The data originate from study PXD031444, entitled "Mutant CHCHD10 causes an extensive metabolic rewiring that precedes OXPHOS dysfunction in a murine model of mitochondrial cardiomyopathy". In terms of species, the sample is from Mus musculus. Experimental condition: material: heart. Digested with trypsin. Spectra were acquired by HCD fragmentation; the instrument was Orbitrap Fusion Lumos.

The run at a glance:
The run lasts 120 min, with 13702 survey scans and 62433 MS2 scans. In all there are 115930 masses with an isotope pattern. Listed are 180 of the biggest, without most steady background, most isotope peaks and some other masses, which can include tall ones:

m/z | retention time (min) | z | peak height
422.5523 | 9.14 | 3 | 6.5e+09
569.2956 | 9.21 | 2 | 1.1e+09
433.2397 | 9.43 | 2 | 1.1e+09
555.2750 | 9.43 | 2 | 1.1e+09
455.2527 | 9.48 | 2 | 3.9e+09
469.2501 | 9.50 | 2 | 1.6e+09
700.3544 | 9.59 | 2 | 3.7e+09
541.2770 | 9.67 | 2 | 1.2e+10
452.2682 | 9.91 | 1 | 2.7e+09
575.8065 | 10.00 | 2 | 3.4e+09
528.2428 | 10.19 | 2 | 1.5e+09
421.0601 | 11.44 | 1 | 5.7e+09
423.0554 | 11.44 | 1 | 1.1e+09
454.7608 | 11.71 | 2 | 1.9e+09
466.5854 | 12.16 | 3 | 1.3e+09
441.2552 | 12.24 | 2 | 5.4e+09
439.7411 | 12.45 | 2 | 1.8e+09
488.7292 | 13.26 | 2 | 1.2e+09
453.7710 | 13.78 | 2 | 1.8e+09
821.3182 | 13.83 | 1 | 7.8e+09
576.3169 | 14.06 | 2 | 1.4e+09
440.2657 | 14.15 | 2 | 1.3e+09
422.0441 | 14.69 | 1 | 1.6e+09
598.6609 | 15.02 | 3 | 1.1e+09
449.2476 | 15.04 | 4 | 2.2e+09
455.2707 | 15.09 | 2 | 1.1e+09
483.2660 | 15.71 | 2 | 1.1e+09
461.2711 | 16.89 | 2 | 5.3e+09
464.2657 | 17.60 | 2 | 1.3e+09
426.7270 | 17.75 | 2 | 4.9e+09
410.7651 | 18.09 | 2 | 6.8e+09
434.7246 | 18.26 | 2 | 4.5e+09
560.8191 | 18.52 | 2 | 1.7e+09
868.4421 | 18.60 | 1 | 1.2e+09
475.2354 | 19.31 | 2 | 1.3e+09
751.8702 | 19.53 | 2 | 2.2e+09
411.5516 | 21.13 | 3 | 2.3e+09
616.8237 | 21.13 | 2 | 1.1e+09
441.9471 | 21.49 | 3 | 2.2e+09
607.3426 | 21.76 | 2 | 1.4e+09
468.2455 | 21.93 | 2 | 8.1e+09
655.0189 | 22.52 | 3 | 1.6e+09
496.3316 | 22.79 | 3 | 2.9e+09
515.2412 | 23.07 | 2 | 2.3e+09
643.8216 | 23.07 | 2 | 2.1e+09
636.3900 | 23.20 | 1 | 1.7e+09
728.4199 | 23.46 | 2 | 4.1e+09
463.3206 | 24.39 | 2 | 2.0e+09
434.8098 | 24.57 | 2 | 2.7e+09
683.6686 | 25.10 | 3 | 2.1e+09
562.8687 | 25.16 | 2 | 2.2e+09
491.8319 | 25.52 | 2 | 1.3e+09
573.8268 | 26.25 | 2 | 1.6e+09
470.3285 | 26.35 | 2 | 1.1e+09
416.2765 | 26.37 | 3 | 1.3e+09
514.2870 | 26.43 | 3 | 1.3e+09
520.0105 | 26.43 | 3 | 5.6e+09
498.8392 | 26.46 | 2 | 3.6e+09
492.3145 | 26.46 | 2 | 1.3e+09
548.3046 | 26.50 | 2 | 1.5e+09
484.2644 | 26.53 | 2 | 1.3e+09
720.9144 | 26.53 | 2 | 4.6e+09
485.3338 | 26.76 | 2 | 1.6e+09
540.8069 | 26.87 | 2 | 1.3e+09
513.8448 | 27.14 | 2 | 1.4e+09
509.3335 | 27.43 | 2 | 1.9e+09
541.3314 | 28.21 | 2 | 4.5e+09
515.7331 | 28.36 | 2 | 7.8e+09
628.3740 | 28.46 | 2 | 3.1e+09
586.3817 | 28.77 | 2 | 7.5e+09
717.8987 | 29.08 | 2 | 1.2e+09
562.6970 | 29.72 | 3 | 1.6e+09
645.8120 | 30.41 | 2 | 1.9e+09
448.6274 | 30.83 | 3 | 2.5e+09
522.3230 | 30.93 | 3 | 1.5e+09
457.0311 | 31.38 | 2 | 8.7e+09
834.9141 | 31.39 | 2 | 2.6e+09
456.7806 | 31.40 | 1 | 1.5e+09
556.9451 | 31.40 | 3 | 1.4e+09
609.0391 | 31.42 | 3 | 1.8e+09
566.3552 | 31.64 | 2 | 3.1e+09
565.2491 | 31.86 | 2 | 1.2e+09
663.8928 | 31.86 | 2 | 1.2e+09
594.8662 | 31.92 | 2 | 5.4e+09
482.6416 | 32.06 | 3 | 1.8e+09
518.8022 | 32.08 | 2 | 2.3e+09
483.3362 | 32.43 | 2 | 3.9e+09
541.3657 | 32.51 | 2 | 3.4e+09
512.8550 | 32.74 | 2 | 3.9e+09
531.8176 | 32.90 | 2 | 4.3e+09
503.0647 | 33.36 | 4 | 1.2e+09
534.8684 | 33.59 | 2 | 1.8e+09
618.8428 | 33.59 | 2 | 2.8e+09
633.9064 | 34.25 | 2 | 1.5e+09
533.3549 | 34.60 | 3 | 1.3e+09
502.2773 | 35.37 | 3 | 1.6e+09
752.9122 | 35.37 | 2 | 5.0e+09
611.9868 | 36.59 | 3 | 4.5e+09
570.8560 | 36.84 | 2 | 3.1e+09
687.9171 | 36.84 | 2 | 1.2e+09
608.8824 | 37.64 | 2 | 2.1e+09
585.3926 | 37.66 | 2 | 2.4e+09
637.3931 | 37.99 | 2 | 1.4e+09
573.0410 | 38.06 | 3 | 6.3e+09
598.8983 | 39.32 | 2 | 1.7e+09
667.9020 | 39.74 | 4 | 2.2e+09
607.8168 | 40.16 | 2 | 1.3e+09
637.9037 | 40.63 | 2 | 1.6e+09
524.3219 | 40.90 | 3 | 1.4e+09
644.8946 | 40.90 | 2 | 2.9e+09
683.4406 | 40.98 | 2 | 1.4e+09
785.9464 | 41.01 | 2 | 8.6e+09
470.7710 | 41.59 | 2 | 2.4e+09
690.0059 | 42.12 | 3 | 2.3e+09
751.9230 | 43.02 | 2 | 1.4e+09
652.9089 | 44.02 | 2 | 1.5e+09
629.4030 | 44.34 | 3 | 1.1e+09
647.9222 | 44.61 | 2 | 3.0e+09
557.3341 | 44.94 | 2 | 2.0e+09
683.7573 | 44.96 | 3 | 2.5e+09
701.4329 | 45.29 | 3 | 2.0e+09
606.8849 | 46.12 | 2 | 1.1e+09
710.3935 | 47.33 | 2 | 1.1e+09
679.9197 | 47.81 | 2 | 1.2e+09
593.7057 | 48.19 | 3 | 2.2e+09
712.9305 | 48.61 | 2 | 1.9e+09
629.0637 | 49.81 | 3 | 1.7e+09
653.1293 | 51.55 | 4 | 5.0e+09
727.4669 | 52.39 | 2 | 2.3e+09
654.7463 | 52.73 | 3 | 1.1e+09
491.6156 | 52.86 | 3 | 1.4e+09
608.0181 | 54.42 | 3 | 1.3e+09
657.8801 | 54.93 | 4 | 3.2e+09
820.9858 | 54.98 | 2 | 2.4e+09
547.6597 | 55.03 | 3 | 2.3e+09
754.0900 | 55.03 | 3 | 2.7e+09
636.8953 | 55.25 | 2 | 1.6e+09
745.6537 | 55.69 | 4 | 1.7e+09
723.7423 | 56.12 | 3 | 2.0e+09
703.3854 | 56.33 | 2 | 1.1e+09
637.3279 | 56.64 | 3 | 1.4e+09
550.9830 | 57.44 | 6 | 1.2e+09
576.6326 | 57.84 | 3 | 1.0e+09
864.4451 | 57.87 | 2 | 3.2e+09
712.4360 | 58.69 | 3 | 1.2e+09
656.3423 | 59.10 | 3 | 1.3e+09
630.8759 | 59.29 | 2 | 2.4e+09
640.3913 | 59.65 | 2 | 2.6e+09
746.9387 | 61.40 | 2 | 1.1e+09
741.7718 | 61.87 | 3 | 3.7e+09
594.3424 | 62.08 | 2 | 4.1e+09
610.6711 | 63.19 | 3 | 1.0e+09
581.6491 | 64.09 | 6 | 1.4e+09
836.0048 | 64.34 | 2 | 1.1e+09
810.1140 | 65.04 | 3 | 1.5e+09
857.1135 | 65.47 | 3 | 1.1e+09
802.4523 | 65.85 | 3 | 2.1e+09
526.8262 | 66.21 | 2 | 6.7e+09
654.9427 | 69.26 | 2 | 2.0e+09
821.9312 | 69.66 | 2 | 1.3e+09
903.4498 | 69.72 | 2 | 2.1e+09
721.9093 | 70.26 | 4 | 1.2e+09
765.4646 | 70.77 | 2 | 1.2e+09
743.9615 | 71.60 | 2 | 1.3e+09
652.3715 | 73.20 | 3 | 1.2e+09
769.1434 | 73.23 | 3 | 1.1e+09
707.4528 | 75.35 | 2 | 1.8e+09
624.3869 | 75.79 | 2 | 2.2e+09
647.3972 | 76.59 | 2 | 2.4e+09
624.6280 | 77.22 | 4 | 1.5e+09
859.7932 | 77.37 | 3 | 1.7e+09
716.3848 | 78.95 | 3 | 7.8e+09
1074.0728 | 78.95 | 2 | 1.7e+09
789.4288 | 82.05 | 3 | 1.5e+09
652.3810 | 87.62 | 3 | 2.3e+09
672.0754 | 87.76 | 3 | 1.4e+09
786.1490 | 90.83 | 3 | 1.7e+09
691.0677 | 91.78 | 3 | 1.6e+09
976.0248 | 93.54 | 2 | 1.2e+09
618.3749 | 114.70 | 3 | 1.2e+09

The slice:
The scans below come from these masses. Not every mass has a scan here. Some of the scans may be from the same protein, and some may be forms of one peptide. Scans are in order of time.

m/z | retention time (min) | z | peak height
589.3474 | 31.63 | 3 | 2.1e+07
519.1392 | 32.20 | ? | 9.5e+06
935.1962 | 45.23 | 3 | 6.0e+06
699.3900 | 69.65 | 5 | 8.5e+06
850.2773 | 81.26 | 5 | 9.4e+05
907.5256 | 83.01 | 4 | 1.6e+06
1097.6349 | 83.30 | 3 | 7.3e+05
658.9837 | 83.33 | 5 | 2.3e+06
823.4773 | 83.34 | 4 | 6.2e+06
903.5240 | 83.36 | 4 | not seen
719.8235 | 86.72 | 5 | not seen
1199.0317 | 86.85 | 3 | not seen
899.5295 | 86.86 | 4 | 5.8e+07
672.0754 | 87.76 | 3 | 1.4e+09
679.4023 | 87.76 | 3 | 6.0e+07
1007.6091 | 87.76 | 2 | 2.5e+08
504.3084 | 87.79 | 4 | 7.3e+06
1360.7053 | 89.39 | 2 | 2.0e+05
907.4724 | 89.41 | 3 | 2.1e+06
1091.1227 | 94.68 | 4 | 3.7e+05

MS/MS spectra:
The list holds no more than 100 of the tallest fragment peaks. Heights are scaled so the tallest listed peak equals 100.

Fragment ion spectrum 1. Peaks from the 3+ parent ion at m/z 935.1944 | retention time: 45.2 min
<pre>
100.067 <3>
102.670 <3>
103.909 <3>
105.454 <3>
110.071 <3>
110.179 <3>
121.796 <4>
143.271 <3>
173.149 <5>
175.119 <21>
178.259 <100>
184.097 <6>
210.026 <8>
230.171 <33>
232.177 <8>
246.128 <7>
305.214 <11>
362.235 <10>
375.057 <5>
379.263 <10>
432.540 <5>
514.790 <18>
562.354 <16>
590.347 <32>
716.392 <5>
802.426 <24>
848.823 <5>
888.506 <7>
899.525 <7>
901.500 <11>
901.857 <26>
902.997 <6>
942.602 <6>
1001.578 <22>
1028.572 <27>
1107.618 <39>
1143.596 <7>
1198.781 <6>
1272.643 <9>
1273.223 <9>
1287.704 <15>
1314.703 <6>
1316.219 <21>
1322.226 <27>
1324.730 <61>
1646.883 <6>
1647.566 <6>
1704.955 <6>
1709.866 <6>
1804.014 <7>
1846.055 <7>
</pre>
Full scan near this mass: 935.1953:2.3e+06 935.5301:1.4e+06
Best candidate: [TMTpro]-GK[Succinyl]PDVVVK[TMTpro]EDEEYK[TMTpro]R, probability 90%
Protein: Acetyl-CoA acetyltransferase, mitochondrial (Acat1, Q8QZT1)
Ion assignments:
y13++: 1107.618
b2+: 590.347
y5+: 1028.572
b4+: 802.426
y11++: 1001.578
y1+: 175.119
y5++: 514.790
a2+: 562.354
intact tag: 305.214
b5+: 901.500
b1+: 362.235
y7+: 1272.643
y4+: 899.525
b10++: 888.506
y9+: 1804.014
y6+: 1143.596
y8+: 1704.955

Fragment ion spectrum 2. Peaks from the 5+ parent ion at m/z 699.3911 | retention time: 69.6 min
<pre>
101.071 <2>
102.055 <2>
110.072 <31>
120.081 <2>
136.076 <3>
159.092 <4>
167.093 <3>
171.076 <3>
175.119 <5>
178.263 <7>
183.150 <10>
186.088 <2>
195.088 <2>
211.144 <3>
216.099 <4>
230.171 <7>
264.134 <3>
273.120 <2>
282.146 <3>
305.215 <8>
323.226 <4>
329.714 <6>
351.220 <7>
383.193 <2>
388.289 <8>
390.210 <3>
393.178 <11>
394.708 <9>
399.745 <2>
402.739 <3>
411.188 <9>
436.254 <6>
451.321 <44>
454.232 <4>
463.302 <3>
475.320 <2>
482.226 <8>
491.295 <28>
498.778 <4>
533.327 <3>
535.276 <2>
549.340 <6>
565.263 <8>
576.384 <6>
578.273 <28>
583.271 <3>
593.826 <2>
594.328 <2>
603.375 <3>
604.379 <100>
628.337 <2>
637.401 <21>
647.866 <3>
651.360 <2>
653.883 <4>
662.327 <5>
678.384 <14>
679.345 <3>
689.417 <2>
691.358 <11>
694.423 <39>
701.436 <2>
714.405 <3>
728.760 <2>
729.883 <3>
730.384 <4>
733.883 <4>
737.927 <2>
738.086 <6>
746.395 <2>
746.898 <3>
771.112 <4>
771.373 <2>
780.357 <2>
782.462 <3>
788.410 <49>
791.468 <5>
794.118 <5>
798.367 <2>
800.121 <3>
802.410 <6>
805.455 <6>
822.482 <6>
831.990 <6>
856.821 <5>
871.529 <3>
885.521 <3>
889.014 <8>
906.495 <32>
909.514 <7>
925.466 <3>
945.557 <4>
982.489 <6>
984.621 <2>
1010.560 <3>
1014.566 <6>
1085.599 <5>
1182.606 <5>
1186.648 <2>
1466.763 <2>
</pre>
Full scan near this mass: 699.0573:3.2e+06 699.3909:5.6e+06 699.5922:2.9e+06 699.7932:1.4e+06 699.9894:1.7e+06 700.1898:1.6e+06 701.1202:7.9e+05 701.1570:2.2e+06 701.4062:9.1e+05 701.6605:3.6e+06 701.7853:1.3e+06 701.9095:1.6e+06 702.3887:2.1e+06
Best candidate: [TMTpro]-MLEIDPQK[TMTpro]VNIHGGAVSLGHPIGMSGAR, probability 99%
Protein: Acetyl-CoA acetyltransferase, mitochondrial (Acat1, Q8QZT1)
Ion assignments:
y8+: 788.410
b5+: 906.495
imm H: 110.072
y6+: 578.273
b3+: 678.384
y7+: 691.358
y8++: 394.708
b10++: 889.014
intact tag: 305.215
b9++: 831.990
y10+: 982.489
b2+: 549.340
y17++: 802.410
b15+++: 738.086
b1+: 436.254
b19+++: 856.821
b4+: 791.468
y12+: 1182.606
y1+: 175.119
internal SGA: 216.099
y16++: 733.883
b16+++: 771.112
b11++: 945.557
y9-H2O++: 454.232
b8++: 782.462
b14+++: 714.405
y9+: 925.466
y4+: 390.210
internal PQK[TMTpro]VN: 871.529
b17+++: 800.121
y17+++: 535.276
y16+: 1466.763
internal GGA: 186.088
imm E: 102.055
imm Q: 101.071
internal PQK[TMTpro]VNI: 984.621

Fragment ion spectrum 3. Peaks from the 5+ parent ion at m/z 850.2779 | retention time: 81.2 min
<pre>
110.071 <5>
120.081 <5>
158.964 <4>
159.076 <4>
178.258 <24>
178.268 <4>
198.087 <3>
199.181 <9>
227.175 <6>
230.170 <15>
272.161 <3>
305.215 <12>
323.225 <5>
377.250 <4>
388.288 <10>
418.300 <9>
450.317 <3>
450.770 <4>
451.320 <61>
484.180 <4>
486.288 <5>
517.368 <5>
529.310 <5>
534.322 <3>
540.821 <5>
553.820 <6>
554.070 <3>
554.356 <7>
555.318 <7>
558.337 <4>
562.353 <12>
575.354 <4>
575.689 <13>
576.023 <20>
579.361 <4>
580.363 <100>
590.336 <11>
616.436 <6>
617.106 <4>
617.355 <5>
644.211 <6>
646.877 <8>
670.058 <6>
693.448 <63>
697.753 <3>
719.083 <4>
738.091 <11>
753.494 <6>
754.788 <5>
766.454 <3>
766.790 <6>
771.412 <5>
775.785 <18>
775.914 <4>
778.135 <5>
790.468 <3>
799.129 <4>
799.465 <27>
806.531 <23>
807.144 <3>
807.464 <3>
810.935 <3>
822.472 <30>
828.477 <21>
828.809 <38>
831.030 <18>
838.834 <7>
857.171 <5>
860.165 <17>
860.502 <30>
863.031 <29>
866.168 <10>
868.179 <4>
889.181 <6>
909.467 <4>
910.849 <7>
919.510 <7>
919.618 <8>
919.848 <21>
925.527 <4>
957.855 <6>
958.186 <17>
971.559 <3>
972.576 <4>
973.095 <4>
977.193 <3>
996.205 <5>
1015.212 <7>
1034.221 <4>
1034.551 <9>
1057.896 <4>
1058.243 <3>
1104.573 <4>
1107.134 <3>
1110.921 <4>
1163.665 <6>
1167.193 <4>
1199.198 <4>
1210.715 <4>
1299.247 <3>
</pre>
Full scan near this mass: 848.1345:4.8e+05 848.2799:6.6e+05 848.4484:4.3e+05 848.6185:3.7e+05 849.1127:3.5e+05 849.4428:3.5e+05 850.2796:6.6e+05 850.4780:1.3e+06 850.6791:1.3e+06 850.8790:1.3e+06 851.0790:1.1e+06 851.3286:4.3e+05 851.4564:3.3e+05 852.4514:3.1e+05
Best candidate: [TMTpro]-IVVHM[Oxidation]AHALK[TMTpro]PGEFGLASIC[Carbamidomethyl]N[Deamidated]GGGGASALLIEK[TMTpro], probability 85%; else something else, probability 15%
Protein: Acetyl-CoA acetyltransferase, mitochondrial (Acat1, Q8QZT1)
Ion assignments:
y2+: 580.363
y3+: 693.448
y1+: 451.320
b18+++ 13C: 828.809
b10++: 863.031
b17+++: 799.465
y4+: 806.531
b18+++: 828.477
b20+++ 13C: 919.848
b10+++ 13C: 576.023
b16+++: 775.785
b21+++ 13C: 958.186
b10+++: 575.689
y2-H2O+: 562.353
intact tag: 305.215
b8++: 590.336
b15+++: 738.091
b19+++: 866.168
b1+: 418.300
internal LL-CO: 199.181
b9++: 646.877
y5+: 919.618
b20+++: 919.510
b3+: 616.436
b13+++: 670.058
b21+++: 957.855
internal LL: 227.175
b4+: 753.494
b6++: 486.288
imm H: 110.071
imm F: 120.081
b2+: 517.368
internal AS: 159.076
b5++: 450.770
b14+++: 719.083
b4++: 377.250
internal LAS: 272.161
b6+: 971.559

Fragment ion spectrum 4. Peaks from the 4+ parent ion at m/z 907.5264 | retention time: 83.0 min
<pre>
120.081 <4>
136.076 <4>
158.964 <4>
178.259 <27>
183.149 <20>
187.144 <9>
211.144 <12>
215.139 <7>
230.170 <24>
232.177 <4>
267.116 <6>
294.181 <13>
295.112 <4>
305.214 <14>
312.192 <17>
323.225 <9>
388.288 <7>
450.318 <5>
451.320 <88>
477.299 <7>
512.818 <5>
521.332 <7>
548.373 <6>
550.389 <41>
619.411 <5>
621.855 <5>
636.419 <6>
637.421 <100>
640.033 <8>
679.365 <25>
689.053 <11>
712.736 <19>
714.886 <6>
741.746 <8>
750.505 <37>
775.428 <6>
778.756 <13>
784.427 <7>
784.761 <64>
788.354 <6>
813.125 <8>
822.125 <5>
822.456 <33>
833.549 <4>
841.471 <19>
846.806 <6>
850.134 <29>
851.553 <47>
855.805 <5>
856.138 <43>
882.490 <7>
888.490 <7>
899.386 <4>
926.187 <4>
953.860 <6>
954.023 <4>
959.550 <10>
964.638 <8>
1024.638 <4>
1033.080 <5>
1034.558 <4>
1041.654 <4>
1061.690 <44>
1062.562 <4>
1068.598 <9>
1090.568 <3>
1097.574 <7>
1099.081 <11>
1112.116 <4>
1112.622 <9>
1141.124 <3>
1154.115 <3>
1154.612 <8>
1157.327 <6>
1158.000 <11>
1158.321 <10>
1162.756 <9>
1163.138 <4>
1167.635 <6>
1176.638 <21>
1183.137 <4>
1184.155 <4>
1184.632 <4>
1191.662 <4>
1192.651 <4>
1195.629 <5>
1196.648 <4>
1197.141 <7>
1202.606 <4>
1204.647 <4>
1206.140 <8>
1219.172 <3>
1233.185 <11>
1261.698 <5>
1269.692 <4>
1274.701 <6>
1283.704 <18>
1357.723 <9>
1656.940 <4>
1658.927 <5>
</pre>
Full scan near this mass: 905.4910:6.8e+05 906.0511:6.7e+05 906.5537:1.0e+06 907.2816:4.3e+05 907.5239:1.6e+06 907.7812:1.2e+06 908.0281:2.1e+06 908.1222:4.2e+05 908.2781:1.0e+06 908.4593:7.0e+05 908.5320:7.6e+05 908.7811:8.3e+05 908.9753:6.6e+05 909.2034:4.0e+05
Best candidate: [TMTpro]-SK[TMTpro]EAW[Dioxidation]DAGK[TMTpro]FASEITPITISVK[TMTpro], probability 90%
Protein: Acetyl-CoA acetyltransferase, mitochondrial (Acat1, Q8QZT1)
Ion assignments:
y3+: 637.421
y1+: 451.320
b13+++: 784.761
y5+: 851.553
y7+: 1061.690
b15+++: 856.138
y2+: 550.389
y4+: 750.505
b14+++: 822.456
b6++: 679.365
b13++: 1176.638
internal PI-CO: 183.149
b11+++: 712.736
b15++: 1283.704
internal ITP: 312.192
intact tag: 305.214
internal ITP-H2O: 294.181
internal PI: 211.144
b14++: 1233.185
b10+++: 689.053
b9++: 959.550
b11++: 1068.598
b6+: 1357.723
internal IT-CO: 187.144
b12++ 13C: 1112.622
b12+++: 741.746
b9+++: 640.033
y6+: 964.638
internal IT: 215.139
b3++: 477.299
b16+++: 888.490
b15-H2O++: 1274.701
b7++: 714.886
b13-H2O++: 1167.635
b5++: 621.855
y3-H2O+: 619.411
b4++: 512.818
b10++: 1033.080
imm F: 120.081
b17+++: 926.187
y5-H2O+: 833.549
b4+: 1024.638
b12++: 1112.116

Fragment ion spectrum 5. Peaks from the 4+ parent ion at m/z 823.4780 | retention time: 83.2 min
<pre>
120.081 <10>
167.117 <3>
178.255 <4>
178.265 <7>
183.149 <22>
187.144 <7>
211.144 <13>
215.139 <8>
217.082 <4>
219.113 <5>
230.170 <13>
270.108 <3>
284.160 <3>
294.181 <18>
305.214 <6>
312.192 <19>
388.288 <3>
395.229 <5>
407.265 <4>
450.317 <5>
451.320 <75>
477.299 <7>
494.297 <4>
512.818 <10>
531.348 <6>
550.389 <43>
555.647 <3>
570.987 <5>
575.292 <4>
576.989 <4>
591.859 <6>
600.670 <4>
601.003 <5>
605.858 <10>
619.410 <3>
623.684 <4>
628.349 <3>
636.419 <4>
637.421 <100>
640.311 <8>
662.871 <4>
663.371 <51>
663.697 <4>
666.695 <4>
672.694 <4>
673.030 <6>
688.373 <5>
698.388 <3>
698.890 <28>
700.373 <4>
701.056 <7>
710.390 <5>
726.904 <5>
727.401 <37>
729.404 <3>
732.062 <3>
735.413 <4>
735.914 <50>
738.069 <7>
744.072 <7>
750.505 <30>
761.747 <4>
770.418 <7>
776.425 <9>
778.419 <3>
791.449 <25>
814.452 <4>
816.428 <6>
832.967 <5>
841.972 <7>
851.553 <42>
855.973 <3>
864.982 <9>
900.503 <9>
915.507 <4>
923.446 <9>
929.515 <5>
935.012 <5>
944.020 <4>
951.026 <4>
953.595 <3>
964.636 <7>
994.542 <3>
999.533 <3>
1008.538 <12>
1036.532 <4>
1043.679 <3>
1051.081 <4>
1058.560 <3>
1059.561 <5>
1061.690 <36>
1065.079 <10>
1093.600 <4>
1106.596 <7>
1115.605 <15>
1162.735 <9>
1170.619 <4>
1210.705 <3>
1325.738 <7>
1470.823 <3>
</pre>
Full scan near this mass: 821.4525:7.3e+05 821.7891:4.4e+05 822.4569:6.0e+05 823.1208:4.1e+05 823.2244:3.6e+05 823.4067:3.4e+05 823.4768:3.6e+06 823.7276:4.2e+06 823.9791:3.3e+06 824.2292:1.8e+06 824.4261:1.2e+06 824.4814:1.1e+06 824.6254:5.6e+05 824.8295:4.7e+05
Relative to scan 4, this peptide measures about 336.19 Da lighter. Recurring here: that scan's y1+, y2+, y3+, y4+, y5+, y6+ and y7+. Shifted by that mass, divided by the ion's charge: that scan's b9++ to 791.449, b10++ to 864.982, b10+++ to 576.989, b11++ to 900.503, b11+++ to 600.670.
Best candidate: SK[TMTpro]EAWDAGK[TMTpro]FASEITPITISVK[TMTpro], probability 99%
Protein: Acetyl-CoA acetyltransferase, mitochondrial (Acat1, Q8QZT1)
Ion assignments:
y3+: 637.421
y1+: 451.320
y2+: 550.389
y5+: 851.553
y7+: 1061.690
y4+: 750.505
b9++: 791.449
internal PI-CO: 183.149
internal ITP: 312.192
internal ITP-H2O: 294.181
b15++: 1115.605
internal PI: 211.144
b13++: 1008.538
b14++: 1065.079
imm F: 120.081
b16+++: 776.425
b11++: 900.503
y8+: 1162.735
b10++: 864.982
internal IT: 215.139
b15+++: 744.072
b15-H2O++: 1106.596
internal IT-CO: 187.144
y6+: 964.636
y7++: 531.348
intact tag: 305.214
b13+++ 13C: 673.030
b14+++: 710.390
b11+++ 13C: 601.003
b12-H2O++: 935.012
internal FA: 219.113
b8++: 575.292
internal SE: 217.082
b11+++: 600.670
b10+++: 576.989
b12++: 944.020
b13+++: 672.694
b10-H2O++: 855.973
y3-H2O+: 619.410
y7-H2O+: 1043.679
b13-H2O++: 999.533

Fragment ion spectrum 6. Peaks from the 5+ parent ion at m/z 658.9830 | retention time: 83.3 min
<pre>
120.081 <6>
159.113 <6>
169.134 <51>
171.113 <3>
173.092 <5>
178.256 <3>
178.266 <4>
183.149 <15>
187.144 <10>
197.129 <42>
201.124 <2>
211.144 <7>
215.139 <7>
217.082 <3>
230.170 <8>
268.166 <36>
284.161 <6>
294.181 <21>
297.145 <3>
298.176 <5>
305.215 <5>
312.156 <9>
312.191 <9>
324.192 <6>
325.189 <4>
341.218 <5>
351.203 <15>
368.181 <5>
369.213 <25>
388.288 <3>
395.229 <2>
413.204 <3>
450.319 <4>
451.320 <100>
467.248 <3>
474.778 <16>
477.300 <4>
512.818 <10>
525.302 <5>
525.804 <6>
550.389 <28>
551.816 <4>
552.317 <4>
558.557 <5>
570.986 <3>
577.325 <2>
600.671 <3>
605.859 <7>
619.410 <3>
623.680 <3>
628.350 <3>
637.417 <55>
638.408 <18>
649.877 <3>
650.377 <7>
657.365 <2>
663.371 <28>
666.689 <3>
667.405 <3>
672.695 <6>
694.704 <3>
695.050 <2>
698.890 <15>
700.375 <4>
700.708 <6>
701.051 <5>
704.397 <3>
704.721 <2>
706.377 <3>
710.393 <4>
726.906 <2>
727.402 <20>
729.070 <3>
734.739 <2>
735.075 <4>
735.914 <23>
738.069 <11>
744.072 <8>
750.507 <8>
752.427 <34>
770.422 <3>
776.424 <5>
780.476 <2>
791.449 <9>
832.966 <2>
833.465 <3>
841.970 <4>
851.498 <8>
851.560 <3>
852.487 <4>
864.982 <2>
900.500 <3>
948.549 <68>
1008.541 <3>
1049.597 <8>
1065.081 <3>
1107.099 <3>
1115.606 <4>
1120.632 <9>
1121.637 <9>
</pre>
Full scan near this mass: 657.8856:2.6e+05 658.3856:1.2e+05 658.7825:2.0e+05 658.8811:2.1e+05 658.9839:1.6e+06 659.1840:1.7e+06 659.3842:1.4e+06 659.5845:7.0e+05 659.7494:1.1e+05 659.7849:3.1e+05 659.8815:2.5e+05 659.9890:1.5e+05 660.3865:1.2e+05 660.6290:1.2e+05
Same neutral mass as scan 5, in a different charge state and at about the same time. The peaks in common include scan 5's b15++, b15+++, b16+++, y1+, y2+, y3+, y4+ and y5+.
Best candidate: SK[TMTpro]EAWDAGK[TMTpro]FASEITPITISVK[TMTpro], probability 99%
Protein: Acetyl-CoA acetyltransferase, mitochondrial (Acat1, Q8QZT1)
Ion assignments:
y1+: 451.320
y3+: 637.417
y2+: 550.389
internal ITP-H2O: 294.181
y9++: 638.408
internal ITP: 312.191
b9++: 791.449
y4+: 750.507
b15+++: 744.072
b13+++: 672.695
imm F: 120.081
intact tag: 305.215
b16+++: 776.424
b14+++: 710.393
b15++: 1115.606
b13++: 1008.541
b11++: 900.500
y5+: 851.560
y3-H2O+: 619.410
b14++: 1065.081
b11+++: 600.671
b15-NH3++: 1107.099
b10++: 864.982

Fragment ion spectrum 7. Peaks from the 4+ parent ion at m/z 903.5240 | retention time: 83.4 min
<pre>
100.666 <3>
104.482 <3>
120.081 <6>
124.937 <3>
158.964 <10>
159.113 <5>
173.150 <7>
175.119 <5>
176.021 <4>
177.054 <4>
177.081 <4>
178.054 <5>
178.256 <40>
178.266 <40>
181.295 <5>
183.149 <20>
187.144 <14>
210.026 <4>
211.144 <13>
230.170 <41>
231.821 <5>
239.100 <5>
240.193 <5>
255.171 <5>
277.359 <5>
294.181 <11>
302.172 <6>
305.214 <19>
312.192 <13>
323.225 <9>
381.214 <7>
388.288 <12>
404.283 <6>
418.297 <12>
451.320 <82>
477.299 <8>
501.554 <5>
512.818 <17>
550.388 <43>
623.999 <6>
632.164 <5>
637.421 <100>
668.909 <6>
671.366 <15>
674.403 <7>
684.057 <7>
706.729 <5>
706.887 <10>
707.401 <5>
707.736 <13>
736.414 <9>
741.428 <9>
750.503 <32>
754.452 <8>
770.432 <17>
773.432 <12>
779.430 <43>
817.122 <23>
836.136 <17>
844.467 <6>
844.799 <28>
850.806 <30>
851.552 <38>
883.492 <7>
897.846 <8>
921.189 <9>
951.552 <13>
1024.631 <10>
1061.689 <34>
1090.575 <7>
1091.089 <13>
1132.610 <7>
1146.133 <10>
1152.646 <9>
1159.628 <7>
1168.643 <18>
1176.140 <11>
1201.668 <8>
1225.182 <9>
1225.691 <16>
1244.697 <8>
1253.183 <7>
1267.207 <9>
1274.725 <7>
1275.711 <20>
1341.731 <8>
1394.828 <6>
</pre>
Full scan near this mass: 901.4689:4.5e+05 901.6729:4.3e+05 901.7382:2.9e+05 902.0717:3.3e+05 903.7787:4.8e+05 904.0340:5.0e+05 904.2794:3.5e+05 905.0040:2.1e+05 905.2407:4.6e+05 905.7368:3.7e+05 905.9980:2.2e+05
Against scan 5, the neutral mass is about 320.18 Da heavier. Shared peaks include scan 5's y1+, y2+, y3+, y4+, y5+ and y7+. Shifted by that mass, divided by the ion's charge: that scan's b9++ to 951.552, b11+++ to 707.401, b13++ to 1168.643, b13+++ to 779.430, b14++ to 1225.182.
Best candidate: [TMTpro]-SK[TMTpro]EAW[Oxidation]DAGK[TMTpro]FASEITPITISVK[TMTpro], probability 75%; else something else, probability 25%
Protein: Acetyl-CoA acetyltransferase, mitochondrial (Acat1, Q8QZT1), if the peptide is right
Ion assignments:
y3+: 637.421
y1+: 451.320
y2+: 550.388
b13+++: 779.430
y5+: 851.552
y7+: 1061.689
y4+: 750.503
b15+++: 850.806
b14+++: 817.122
b15++: 1275.711
internal PI-CO: 183.149
intact tag: 305.214
b13++: 1168.643
b4++: 512.818
b14++ 13C: 1225.691
b6++: 671.366
internal PI: 211.144
b9++: 951.552
internal ITP: 312.192
b11+++ 13C: 707.736
internal ITP-H2O: 294.181
b4+: 1024.631
b7++: 706.887
b14++: 1225.182
b12+++: 736.414
b3++: 477.299
b6+: 1341.731
b13-H2O++: 1159.628
imm F: 120.081
internal TIS: 302.172
b11+++: 707.401

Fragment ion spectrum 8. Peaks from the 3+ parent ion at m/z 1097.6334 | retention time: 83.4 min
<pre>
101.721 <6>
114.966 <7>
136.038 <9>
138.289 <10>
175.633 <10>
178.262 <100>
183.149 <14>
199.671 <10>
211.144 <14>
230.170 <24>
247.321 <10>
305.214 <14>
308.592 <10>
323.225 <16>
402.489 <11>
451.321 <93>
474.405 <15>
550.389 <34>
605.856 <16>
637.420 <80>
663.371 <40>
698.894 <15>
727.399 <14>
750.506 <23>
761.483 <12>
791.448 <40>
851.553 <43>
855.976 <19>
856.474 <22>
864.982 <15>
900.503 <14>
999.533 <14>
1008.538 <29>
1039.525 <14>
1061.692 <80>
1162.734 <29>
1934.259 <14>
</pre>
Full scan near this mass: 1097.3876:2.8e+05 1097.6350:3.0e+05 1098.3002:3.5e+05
The same neutral mass as scan 6, in a different charge state and at about the same time. Recurring here: that scan's b10++, b11++, b13++, y1+, y2+, y3+, y4+ and y5+.
Best candidate: SK[TMTpro]EAWDAGK[TMTpro]FASEITPITISVK[TMTpro], probability 99%
Protein: Acetyl-CoA acetyltransferase, mitochondrial (Acat1, Q8QZT1)
Ion assignments:
y1+: 451.321
y7+: 1061.692
y3+: 637.420
y5+: 851.553
b9++: 791.448
y2+: 550.389
y8+: 1162.734
b13++: 1008.538
y4+: 750.506
b10-NH3++: 856.474
b10-H2O++: 855.976
b10++: 864.982
internal PI-CO: 183.149
internal PI: 211.144
b11++: 900.503
b13-H2O++: 999.533
intact tag: 305.214

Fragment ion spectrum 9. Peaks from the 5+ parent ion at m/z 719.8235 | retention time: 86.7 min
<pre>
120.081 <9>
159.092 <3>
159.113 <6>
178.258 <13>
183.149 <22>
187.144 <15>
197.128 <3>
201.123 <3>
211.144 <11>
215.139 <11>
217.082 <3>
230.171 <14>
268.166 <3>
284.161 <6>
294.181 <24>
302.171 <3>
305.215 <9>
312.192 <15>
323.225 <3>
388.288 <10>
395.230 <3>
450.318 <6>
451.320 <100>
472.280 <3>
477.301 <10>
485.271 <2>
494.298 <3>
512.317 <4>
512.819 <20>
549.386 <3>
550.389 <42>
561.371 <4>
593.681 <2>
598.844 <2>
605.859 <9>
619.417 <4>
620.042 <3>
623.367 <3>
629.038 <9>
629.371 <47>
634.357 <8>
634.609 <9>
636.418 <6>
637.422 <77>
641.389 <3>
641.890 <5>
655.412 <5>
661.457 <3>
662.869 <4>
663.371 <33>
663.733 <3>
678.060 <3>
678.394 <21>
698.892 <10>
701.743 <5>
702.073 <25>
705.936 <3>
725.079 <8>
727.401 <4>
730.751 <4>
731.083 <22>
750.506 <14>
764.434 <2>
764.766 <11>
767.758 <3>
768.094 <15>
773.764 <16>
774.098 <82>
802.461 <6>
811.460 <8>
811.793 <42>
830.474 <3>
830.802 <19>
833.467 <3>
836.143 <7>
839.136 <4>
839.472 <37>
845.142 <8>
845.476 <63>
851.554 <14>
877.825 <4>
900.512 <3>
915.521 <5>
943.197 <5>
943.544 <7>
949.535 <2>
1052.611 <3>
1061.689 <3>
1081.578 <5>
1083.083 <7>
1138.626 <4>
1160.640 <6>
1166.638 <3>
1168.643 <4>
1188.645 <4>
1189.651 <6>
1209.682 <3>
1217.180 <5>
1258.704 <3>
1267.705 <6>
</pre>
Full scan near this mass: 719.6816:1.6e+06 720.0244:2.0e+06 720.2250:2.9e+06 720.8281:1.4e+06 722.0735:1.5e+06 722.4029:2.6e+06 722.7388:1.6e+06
Compared with scan 5, the neutral mass is about 304.20 Da heavier. Recurring here: that scan's y1+, y2+, y3+, y4+, y5+ and y7+. Shifted by that mass, divided by the ion's charge: that scan's b8++ to 727.401, b9++ to 943.544, b10+++ to 678.394, b11++ to 1052.611, b11+++ to 702.073.
Best candidate: [TMTpro]-SK[TMTpro]EAWDAGK[TMTpro]FASEITPITISVK[TMTpro], probability 99%
Protein: Acetyl-CoA acetyltransferase, mitochondrial (Acat1, Q8QZT1)
Ion assignments:
y1+: 451.320
b13+++: 774.098
y3+: 637.422
b15+++: 845.476
b9+++: 629.371
b14+++: 811.793
y2+: 550.389
b6++: 663.371
b11+++: 702.073
internal ITP-H2O: 294.181
b12+++: 731.083
internal PI-CO: 183.149
b10+++: 678.394
b4++: 512.819
internal IT-CO: 187.144
internal ITP: 312.192
y4+: 750.506
y5+: 851.554
internal PI: 211.144
internal IT: 215.139
b7++: 698.892
b3++: 477.301
imm F: 120.081
b5++: 605.859
intact tag: 305.215
b9++: 943.544
internal TIS-H2O: 284.161
b13++: 1160.640
b15++: 1267.705
b14++: 1217.180
b17+++: 915.521
b8++: 727.401
b16+++: 877.825
internal AGK[TMTpro]: 561.371
y3-H2O+: 619.417
y7+: 1061.689
internal IS: 201.123
imm W: 159.092
internal SE: 217.082
internal IT-H2O: 197.128
b15-H2O++: 1258.704
b11++: 1052.611
internal TIS: 302.171

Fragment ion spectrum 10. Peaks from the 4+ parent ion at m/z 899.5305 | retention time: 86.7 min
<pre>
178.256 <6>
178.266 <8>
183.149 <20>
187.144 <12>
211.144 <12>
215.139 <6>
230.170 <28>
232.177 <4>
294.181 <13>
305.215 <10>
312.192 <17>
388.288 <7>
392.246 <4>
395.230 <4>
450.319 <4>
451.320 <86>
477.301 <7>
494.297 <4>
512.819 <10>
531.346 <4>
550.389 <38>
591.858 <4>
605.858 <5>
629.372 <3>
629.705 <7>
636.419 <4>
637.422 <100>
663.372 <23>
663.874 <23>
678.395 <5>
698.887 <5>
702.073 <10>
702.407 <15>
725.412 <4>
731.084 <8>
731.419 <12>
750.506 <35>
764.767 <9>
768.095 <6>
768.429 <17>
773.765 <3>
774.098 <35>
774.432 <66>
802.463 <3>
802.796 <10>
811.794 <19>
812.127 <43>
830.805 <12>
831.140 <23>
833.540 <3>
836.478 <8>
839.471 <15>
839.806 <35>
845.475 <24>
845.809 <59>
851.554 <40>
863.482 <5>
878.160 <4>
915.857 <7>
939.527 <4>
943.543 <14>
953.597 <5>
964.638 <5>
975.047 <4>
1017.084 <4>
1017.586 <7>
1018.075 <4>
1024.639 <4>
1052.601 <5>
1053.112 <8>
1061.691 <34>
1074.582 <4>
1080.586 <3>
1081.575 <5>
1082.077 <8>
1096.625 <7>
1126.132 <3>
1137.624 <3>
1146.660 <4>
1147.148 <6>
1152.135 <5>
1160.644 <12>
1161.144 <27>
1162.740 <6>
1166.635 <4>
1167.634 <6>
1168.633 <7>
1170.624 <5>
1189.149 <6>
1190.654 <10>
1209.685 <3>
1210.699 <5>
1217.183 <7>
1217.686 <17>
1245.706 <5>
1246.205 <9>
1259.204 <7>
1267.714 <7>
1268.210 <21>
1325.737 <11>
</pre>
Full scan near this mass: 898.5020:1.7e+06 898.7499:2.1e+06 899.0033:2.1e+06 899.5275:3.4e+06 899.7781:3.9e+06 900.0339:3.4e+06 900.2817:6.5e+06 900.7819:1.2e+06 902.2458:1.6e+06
The same neutral mass as scan 9, at another charge and at about the same time. The peaks in common include scan 9's b15++, b15+++, y1+, y2+, y3+, y4+, y5+ and y7+.
Best candidate: [TMTpro]-SK[TMTpro]EAWDAGK[TMTpro]FASEITPITISVK[TMTpro], probability 99%
Protein: Acetyl-CoA acetyltransferase, mitochondrial (Acat1, Q8QZT1)
Ion assignments:
y3+: 637.422
y1+: 451.320
b13+++ 13C: 774.432
b15+++ 13C: 845.809
b14+++ 13C: 812.127
y5+: 851.554
y2+: 550.389
b13+++: 774.098
y4+: 750.506
y7+: 1061.691
b13++ 13C: 1161.144
b15+++: 845.475
b6++ 13C: 663.874
b6++: 663.372
internal PI-CO: 183.149
b14+++: 811.794
internal ITP: 312.192
b14++ 13C: 1217.686
b11+++ 13C: 702.407
internal ITP-H2O: 294.181
b12+++ 13C: 731.419
b13++: 1160.644
internal IT-CO: 187.144
internal PI: 211.144
b6+: 1325.737
intact tag: 305.215
b4++: 512.819
b11+++: 702.073
b12+++: 731.084
b15-NH3++: 1259.204
b10++ 13C: 1017.586
b14++: 1217.183
b15++: 1267.714
b9+++ 13C: 629.705
b3++: 477.301
y8+: 1162.740
internal IT: 215.139
b3+: 953.597
b7++: 698.887
b5++: 605.858
y6+: 964.638
b13-NH3++: 1152.135
b11++: 1052.601
b10+++: 678.395
b5+: 1210.699
b4+: 1024.639
b10++: 1017.084
y7++: 531.346
b1+: 392.246
b9+++: 629.372
y5-H2O+: 833.540

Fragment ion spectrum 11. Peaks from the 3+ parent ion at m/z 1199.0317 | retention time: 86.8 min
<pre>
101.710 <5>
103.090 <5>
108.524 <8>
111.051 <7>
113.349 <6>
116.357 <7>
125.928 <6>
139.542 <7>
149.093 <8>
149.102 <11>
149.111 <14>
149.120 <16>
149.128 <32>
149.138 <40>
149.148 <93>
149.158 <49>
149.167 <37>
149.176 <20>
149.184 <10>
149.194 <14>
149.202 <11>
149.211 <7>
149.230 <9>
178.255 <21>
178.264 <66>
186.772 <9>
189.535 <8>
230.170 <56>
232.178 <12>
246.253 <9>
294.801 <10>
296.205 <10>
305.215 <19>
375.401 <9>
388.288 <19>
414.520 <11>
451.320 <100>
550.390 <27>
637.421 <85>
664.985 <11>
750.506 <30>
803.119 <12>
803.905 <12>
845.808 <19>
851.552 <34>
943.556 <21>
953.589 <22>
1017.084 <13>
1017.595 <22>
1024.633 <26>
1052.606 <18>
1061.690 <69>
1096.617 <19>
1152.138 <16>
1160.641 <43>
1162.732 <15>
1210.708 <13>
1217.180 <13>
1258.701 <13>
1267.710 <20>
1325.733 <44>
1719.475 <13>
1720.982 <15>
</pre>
The same neutral mass as scan 9, at another charge and at about the same time. The peaks in common include scan 9's b14++, b15++, y1+, y2+, y3+, y4+, y5+ and y7+.
Best candidate: [TMTpro]-SK[TMTpro]EAWDAGK[TMTpro]FASEITPITISVK[TMTpro], probability 99%
Protein: Acetyl-CoA acetyltransferase, mitochondrial (Acat1, Q8QZT1)
Ion assignments:
y1+: 451.320
y3+: 637.421
y7+: 1061.690
b6+: 1325.733
b13++: 1160.641
y5+: 851.552
y4+: 750.506
y2+: 550.390
b4+: 1024.633
b3+: 953.589
b10++ 13C: 1017.595
b9++: 943.556
b15++: 1267.710
intact tag: 305.215
b11++: 1052.606
b13-NH3++: 1152.138
y8+: 1162.732
b15-H2O++: 1258.701
b10++: 1017.084
b14++: 1217.180
b5+: 1210.708

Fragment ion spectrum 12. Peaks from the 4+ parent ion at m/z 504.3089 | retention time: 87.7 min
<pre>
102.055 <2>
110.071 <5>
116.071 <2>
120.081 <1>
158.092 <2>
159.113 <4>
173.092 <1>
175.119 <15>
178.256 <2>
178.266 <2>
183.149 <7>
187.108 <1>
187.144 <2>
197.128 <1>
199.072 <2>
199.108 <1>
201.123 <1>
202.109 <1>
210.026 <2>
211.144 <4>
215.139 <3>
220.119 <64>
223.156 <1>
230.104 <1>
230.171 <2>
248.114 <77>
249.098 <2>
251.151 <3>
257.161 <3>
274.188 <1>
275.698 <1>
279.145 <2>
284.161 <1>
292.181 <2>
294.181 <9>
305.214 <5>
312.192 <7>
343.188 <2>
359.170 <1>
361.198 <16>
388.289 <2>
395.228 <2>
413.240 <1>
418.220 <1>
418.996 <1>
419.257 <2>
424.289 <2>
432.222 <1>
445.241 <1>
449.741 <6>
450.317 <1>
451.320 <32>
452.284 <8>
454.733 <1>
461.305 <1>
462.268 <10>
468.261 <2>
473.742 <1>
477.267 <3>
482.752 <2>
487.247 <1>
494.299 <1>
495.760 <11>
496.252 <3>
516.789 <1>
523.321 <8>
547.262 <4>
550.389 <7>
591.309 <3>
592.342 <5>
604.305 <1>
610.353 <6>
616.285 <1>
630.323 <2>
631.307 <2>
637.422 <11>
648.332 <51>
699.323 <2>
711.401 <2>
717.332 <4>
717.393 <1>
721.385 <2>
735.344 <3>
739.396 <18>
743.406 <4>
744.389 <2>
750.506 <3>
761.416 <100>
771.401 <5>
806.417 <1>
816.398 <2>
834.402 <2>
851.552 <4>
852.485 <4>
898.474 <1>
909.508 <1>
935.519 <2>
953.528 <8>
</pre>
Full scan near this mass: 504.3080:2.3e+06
Relative to scan 8, this peptide measures about 1276.67 Da lighter. Recurring here: that scan's y1+, y2+, y3+, y4+ and y5+.
Best candidate: [TMTpro]-FASEITPITISVK[TMTpro], probability 99%
Protein: Acetyl-CoA acetyltransferase, mitochondrial (Acat1, Q8QZT1)
Ion assignments:
y1+: 451.320
b4+: 739.396
y3+: 637.422
b1+: 452.284
b6+: 953.528
b2+: 523.321
y2+: 550.389
b3+: 610.353
b3-H2O+: 592.342
intact tag: 305.214
b5+: 852.485
y5+: 851.552
y4+: 750.506
b4-H2O+: 721.385
b6-H2O+: 935.519
imm E: 102.055
a4+: 711.401
a1+: 424.289
y2++: 275.698
imm F: 120.081

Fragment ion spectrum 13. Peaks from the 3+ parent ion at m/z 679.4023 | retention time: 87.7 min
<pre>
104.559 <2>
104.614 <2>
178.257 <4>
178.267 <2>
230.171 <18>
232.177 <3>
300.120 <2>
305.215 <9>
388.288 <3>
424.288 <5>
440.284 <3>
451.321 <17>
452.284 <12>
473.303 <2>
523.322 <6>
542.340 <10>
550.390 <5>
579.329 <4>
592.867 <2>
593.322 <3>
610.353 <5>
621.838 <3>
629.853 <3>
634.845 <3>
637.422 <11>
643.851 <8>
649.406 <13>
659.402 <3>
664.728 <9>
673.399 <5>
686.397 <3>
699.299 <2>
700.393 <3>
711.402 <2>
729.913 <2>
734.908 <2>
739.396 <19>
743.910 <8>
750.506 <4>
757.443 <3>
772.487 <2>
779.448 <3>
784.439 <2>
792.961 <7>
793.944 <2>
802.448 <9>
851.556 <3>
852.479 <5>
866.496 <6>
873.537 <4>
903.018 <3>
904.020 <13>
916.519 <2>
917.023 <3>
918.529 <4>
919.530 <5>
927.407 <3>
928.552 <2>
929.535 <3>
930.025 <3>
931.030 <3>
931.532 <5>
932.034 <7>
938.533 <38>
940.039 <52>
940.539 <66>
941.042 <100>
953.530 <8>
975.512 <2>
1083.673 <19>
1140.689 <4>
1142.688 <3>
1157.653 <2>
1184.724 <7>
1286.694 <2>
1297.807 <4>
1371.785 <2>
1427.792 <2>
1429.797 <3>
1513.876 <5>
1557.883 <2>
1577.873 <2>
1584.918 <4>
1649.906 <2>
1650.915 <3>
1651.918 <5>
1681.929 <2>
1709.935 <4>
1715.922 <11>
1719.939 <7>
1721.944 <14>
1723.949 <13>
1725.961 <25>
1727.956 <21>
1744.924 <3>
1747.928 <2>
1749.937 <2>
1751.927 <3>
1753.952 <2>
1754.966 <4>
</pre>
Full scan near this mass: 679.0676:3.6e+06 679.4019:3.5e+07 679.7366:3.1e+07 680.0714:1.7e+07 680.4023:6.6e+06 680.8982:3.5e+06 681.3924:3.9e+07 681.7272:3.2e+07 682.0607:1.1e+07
Best candidate: none found

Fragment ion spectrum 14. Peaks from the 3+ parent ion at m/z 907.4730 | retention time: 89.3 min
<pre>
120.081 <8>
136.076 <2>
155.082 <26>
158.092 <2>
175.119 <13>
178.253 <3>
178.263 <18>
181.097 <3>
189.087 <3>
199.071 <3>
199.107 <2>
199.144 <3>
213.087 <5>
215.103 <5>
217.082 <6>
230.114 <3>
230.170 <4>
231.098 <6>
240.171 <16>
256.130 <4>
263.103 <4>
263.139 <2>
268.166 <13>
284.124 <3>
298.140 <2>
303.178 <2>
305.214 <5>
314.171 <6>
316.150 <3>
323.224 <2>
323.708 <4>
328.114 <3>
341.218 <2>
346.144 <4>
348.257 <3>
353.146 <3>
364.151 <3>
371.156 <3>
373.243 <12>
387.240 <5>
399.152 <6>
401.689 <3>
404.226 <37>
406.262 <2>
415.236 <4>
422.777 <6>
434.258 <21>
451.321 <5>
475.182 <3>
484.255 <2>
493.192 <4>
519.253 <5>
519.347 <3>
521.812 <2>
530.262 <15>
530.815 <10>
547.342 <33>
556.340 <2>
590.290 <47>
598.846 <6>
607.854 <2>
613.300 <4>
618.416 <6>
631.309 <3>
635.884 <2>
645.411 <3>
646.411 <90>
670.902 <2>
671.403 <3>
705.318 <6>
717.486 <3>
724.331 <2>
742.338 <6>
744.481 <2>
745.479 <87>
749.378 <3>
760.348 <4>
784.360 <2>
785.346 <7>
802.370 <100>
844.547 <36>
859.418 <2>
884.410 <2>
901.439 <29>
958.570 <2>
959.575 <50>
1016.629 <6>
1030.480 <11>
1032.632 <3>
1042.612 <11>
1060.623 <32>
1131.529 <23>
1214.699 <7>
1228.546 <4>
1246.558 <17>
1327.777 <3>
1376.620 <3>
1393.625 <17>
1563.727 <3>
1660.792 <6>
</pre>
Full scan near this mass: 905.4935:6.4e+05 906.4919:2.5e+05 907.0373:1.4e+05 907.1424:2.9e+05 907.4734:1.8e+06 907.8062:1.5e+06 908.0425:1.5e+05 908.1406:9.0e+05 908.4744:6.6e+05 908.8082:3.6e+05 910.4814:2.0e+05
Best candidate: [TMTpro]-ELVVVDTPGIFDTEVPDADTQR, probability 99%
Protein: GTPase IMAP family member 4 (Gimap4, Q99JY3)
Ion assignments:
y7+: 802.370
b3+: 646.411
b4+: 745.479
b6+: 959.575
y5+: 590.290
y3+: 404.226
b5+: 844.547
b2+: 547.342
b7+: 1060.623
y8+: 901.439
internal PG: 155.082
y10+: 1131.529
b1+: 434.258
y11+: 1246.558
y12+: 1393.625
internal PGIFD: 530.262
internal PGI: 268.166
y1+: 175.119
y9+: 1030.480
b7-H2O+: 1042.612
imm F: 120.081
y7-NH3+: 785.346
b9+: 1214.699
internal VVD: 314.171
internal DT: 217.082
internal PDAD: 399.152
a3+: 618.416
y15+: 1660.792
internal TE: 231.098
y6+: 705.318
internal PD: 213.087
y4+: 519.253
internal VD: 215.103
intact tag: 305.214
internal TPG: 256.130
internal PGIF: 415.236
internal FD: 263.103
y11-H2O+: 1228.546
internal FDTE: 493.192
internal FDT: 364.151
a4+: 717.486
internal DTPG: 371.156
y14+: 1563.727
internal TQ: 230.114
internal DT-H2O: 199.071
y7++: 401.689
internal PGIFDT: 631.309
internal VV: 199.144
a2+: 519.347
internal PDA: 284.124
a7+: 1032.632
internal VDT: 316.150
b10+: 1327.777
internal DT-CO: 189.087
internal TP-H2O: 181.097
internal VDT-H2O: 298.140
y1-NH3+: 158.092
y7-H2O+: 784.360
internal TP: 199.107
a1+: 406.262
y8-NH3+: 884.410
y2+: 303.178

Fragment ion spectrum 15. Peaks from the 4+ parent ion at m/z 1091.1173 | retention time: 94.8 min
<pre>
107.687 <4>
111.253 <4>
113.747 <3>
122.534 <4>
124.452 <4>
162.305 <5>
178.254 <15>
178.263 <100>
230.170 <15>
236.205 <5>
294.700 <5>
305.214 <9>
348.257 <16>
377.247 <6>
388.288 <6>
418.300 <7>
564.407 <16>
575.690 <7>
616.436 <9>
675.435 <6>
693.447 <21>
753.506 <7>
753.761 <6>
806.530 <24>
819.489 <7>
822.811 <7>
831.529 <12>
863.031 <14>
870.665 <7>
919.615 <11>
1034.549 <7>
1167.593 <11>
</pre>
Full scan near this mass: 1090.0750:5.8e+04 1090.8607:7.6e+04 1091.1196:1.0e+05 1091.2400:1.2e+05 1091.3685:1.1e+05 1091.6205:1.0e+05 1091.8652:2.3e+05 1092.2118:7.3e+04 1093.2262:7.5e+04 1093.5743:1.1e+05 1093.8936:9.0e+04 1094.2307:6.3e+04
Best candidate: [TMTpro]-IVVHM[Oxidation]AHALK[TMTpro]PGEFGLASIC[Carbamidomethyl]N[Deamidated]GGGGASALLIEK[TMTpro]L at M+1, probability 55%; else something else, probability 45%
Protein: Acetyl-CoA acetyltransferase, mitochondrial (Acat1, Q8QZT1), if the peptide is right
Ion assignments:
y4+: 806.530
y3+: 693.447
y2+: 564.407
b10++: 863.031
y5+: 919.615
b3+: 616.436
intact tag: 305.214
b4+: 753.506
b1+: 418.300
b10+++: 575.690
b4++: 377.247
y3-H2O+: 675.435

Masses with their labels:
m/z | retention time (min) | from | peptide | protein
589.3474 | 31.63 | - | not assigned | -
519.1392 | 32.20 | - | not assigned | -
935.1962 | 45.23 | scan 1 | [TMTpro]-GK[Succinyl]PDVVVK[TMTpro]EDEEYK[TMTpro]R | Acat1
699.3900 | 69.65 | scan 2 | [TMTpro]-MLEIDPQK[TMTpro]VNIHGGAVSLGHPIGMSGAR | Acat1
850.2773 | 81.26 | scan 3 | [TMTpro]-IVVHM[Oxidation]AHALK[TMTpro]PGEFGLASIC[Carbamidomethyl]N[Deamidated]GGGGASALLIEK[TMTpro] | Acat1
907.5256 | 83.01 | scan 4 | [TMTpro]-SK[TMTpro]EAW[Dioxidation]DAGK[TMTpro]FASEITPITISVK[TMTpro] | Acat1
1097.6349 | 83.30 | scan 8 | SK[TMTpro]EAWDAGK[TMTpro]FASEITPITISVK[TMTpro] | Acat1
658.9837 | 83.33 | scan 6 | SK[TMTpro]EAWDAGK[TMTpro]FASEITPITISVK[TMTpro] | Acat1
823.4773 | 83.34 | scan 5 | SK[TMTpro]EAWDAGK[TMTpro]FASEITPITISVK[TMTpro] | Acat1
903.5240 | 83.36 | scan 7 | [TMTpro]-SK[TMTpro]EAW[Oxidation]DAGK[TMTpro]FASEITPITISVK[TMTpro] (uncertain) | Acat1, if the peptide is right
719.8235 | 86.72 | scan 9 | [TMTpro]-SK[TMTpro]EAWDAGK[TMTpro]FASEITPITISVK[TMTpro] | Acat1
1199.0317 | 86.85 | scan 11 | [TMTpro]-SK[TMTpro]EAWDAGK[TMTpro]FASEITPITISVK[TMTpro] | Acat1
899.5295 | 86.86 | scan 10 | [TMTpro]-SK[TMTpro]EAWDAGK[TMTpro]FASEITPITISVK[TMTpro] | Acat1
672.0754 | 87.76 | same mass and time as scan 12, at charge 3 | [TMTpro]-FASEITPITISVK[TMTpro] | Acat1
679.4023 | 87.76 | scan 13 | not assigned | -
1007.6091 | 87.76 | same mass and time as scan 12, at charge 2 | [TMTpro]-FASEITPITISVK[TMTpro] | Acat1
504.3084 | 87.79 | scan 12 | [TMTpro]-FASEITPITISVK[TMTpro] | Acat1
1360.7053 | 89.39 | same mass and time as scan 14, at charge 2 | [TMTpro]-ELVVVDTPGIFDTEVPDADTQR | Gimap4
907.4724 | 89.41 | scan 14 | [TMTpro]-ELVVVDTPGIFDTEVPDADTQR | Gimap4
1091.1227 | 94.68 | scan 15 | [TMTpro]-IVVHM[Oxidation]AHALK[TMTpro]PGEFGLASIC[Carbamidomethyl]N[Deamidated]GGGGASALLIEK[TMTpro]L at M+1 (uncertain) | Acat1, if the peptide is right

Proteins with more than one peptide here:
- Scans 1, 2, 3, 4, 5, 6, 8, 9, 10, 11 and 12: 5 peptides of Acetyl-CoA acetyltransferase, mitochondrial (Acat1, Q8QZT1). These scans cover residues 219-255 and 363-423 of its 424 residues. Scans 7 and 15 may belong here too.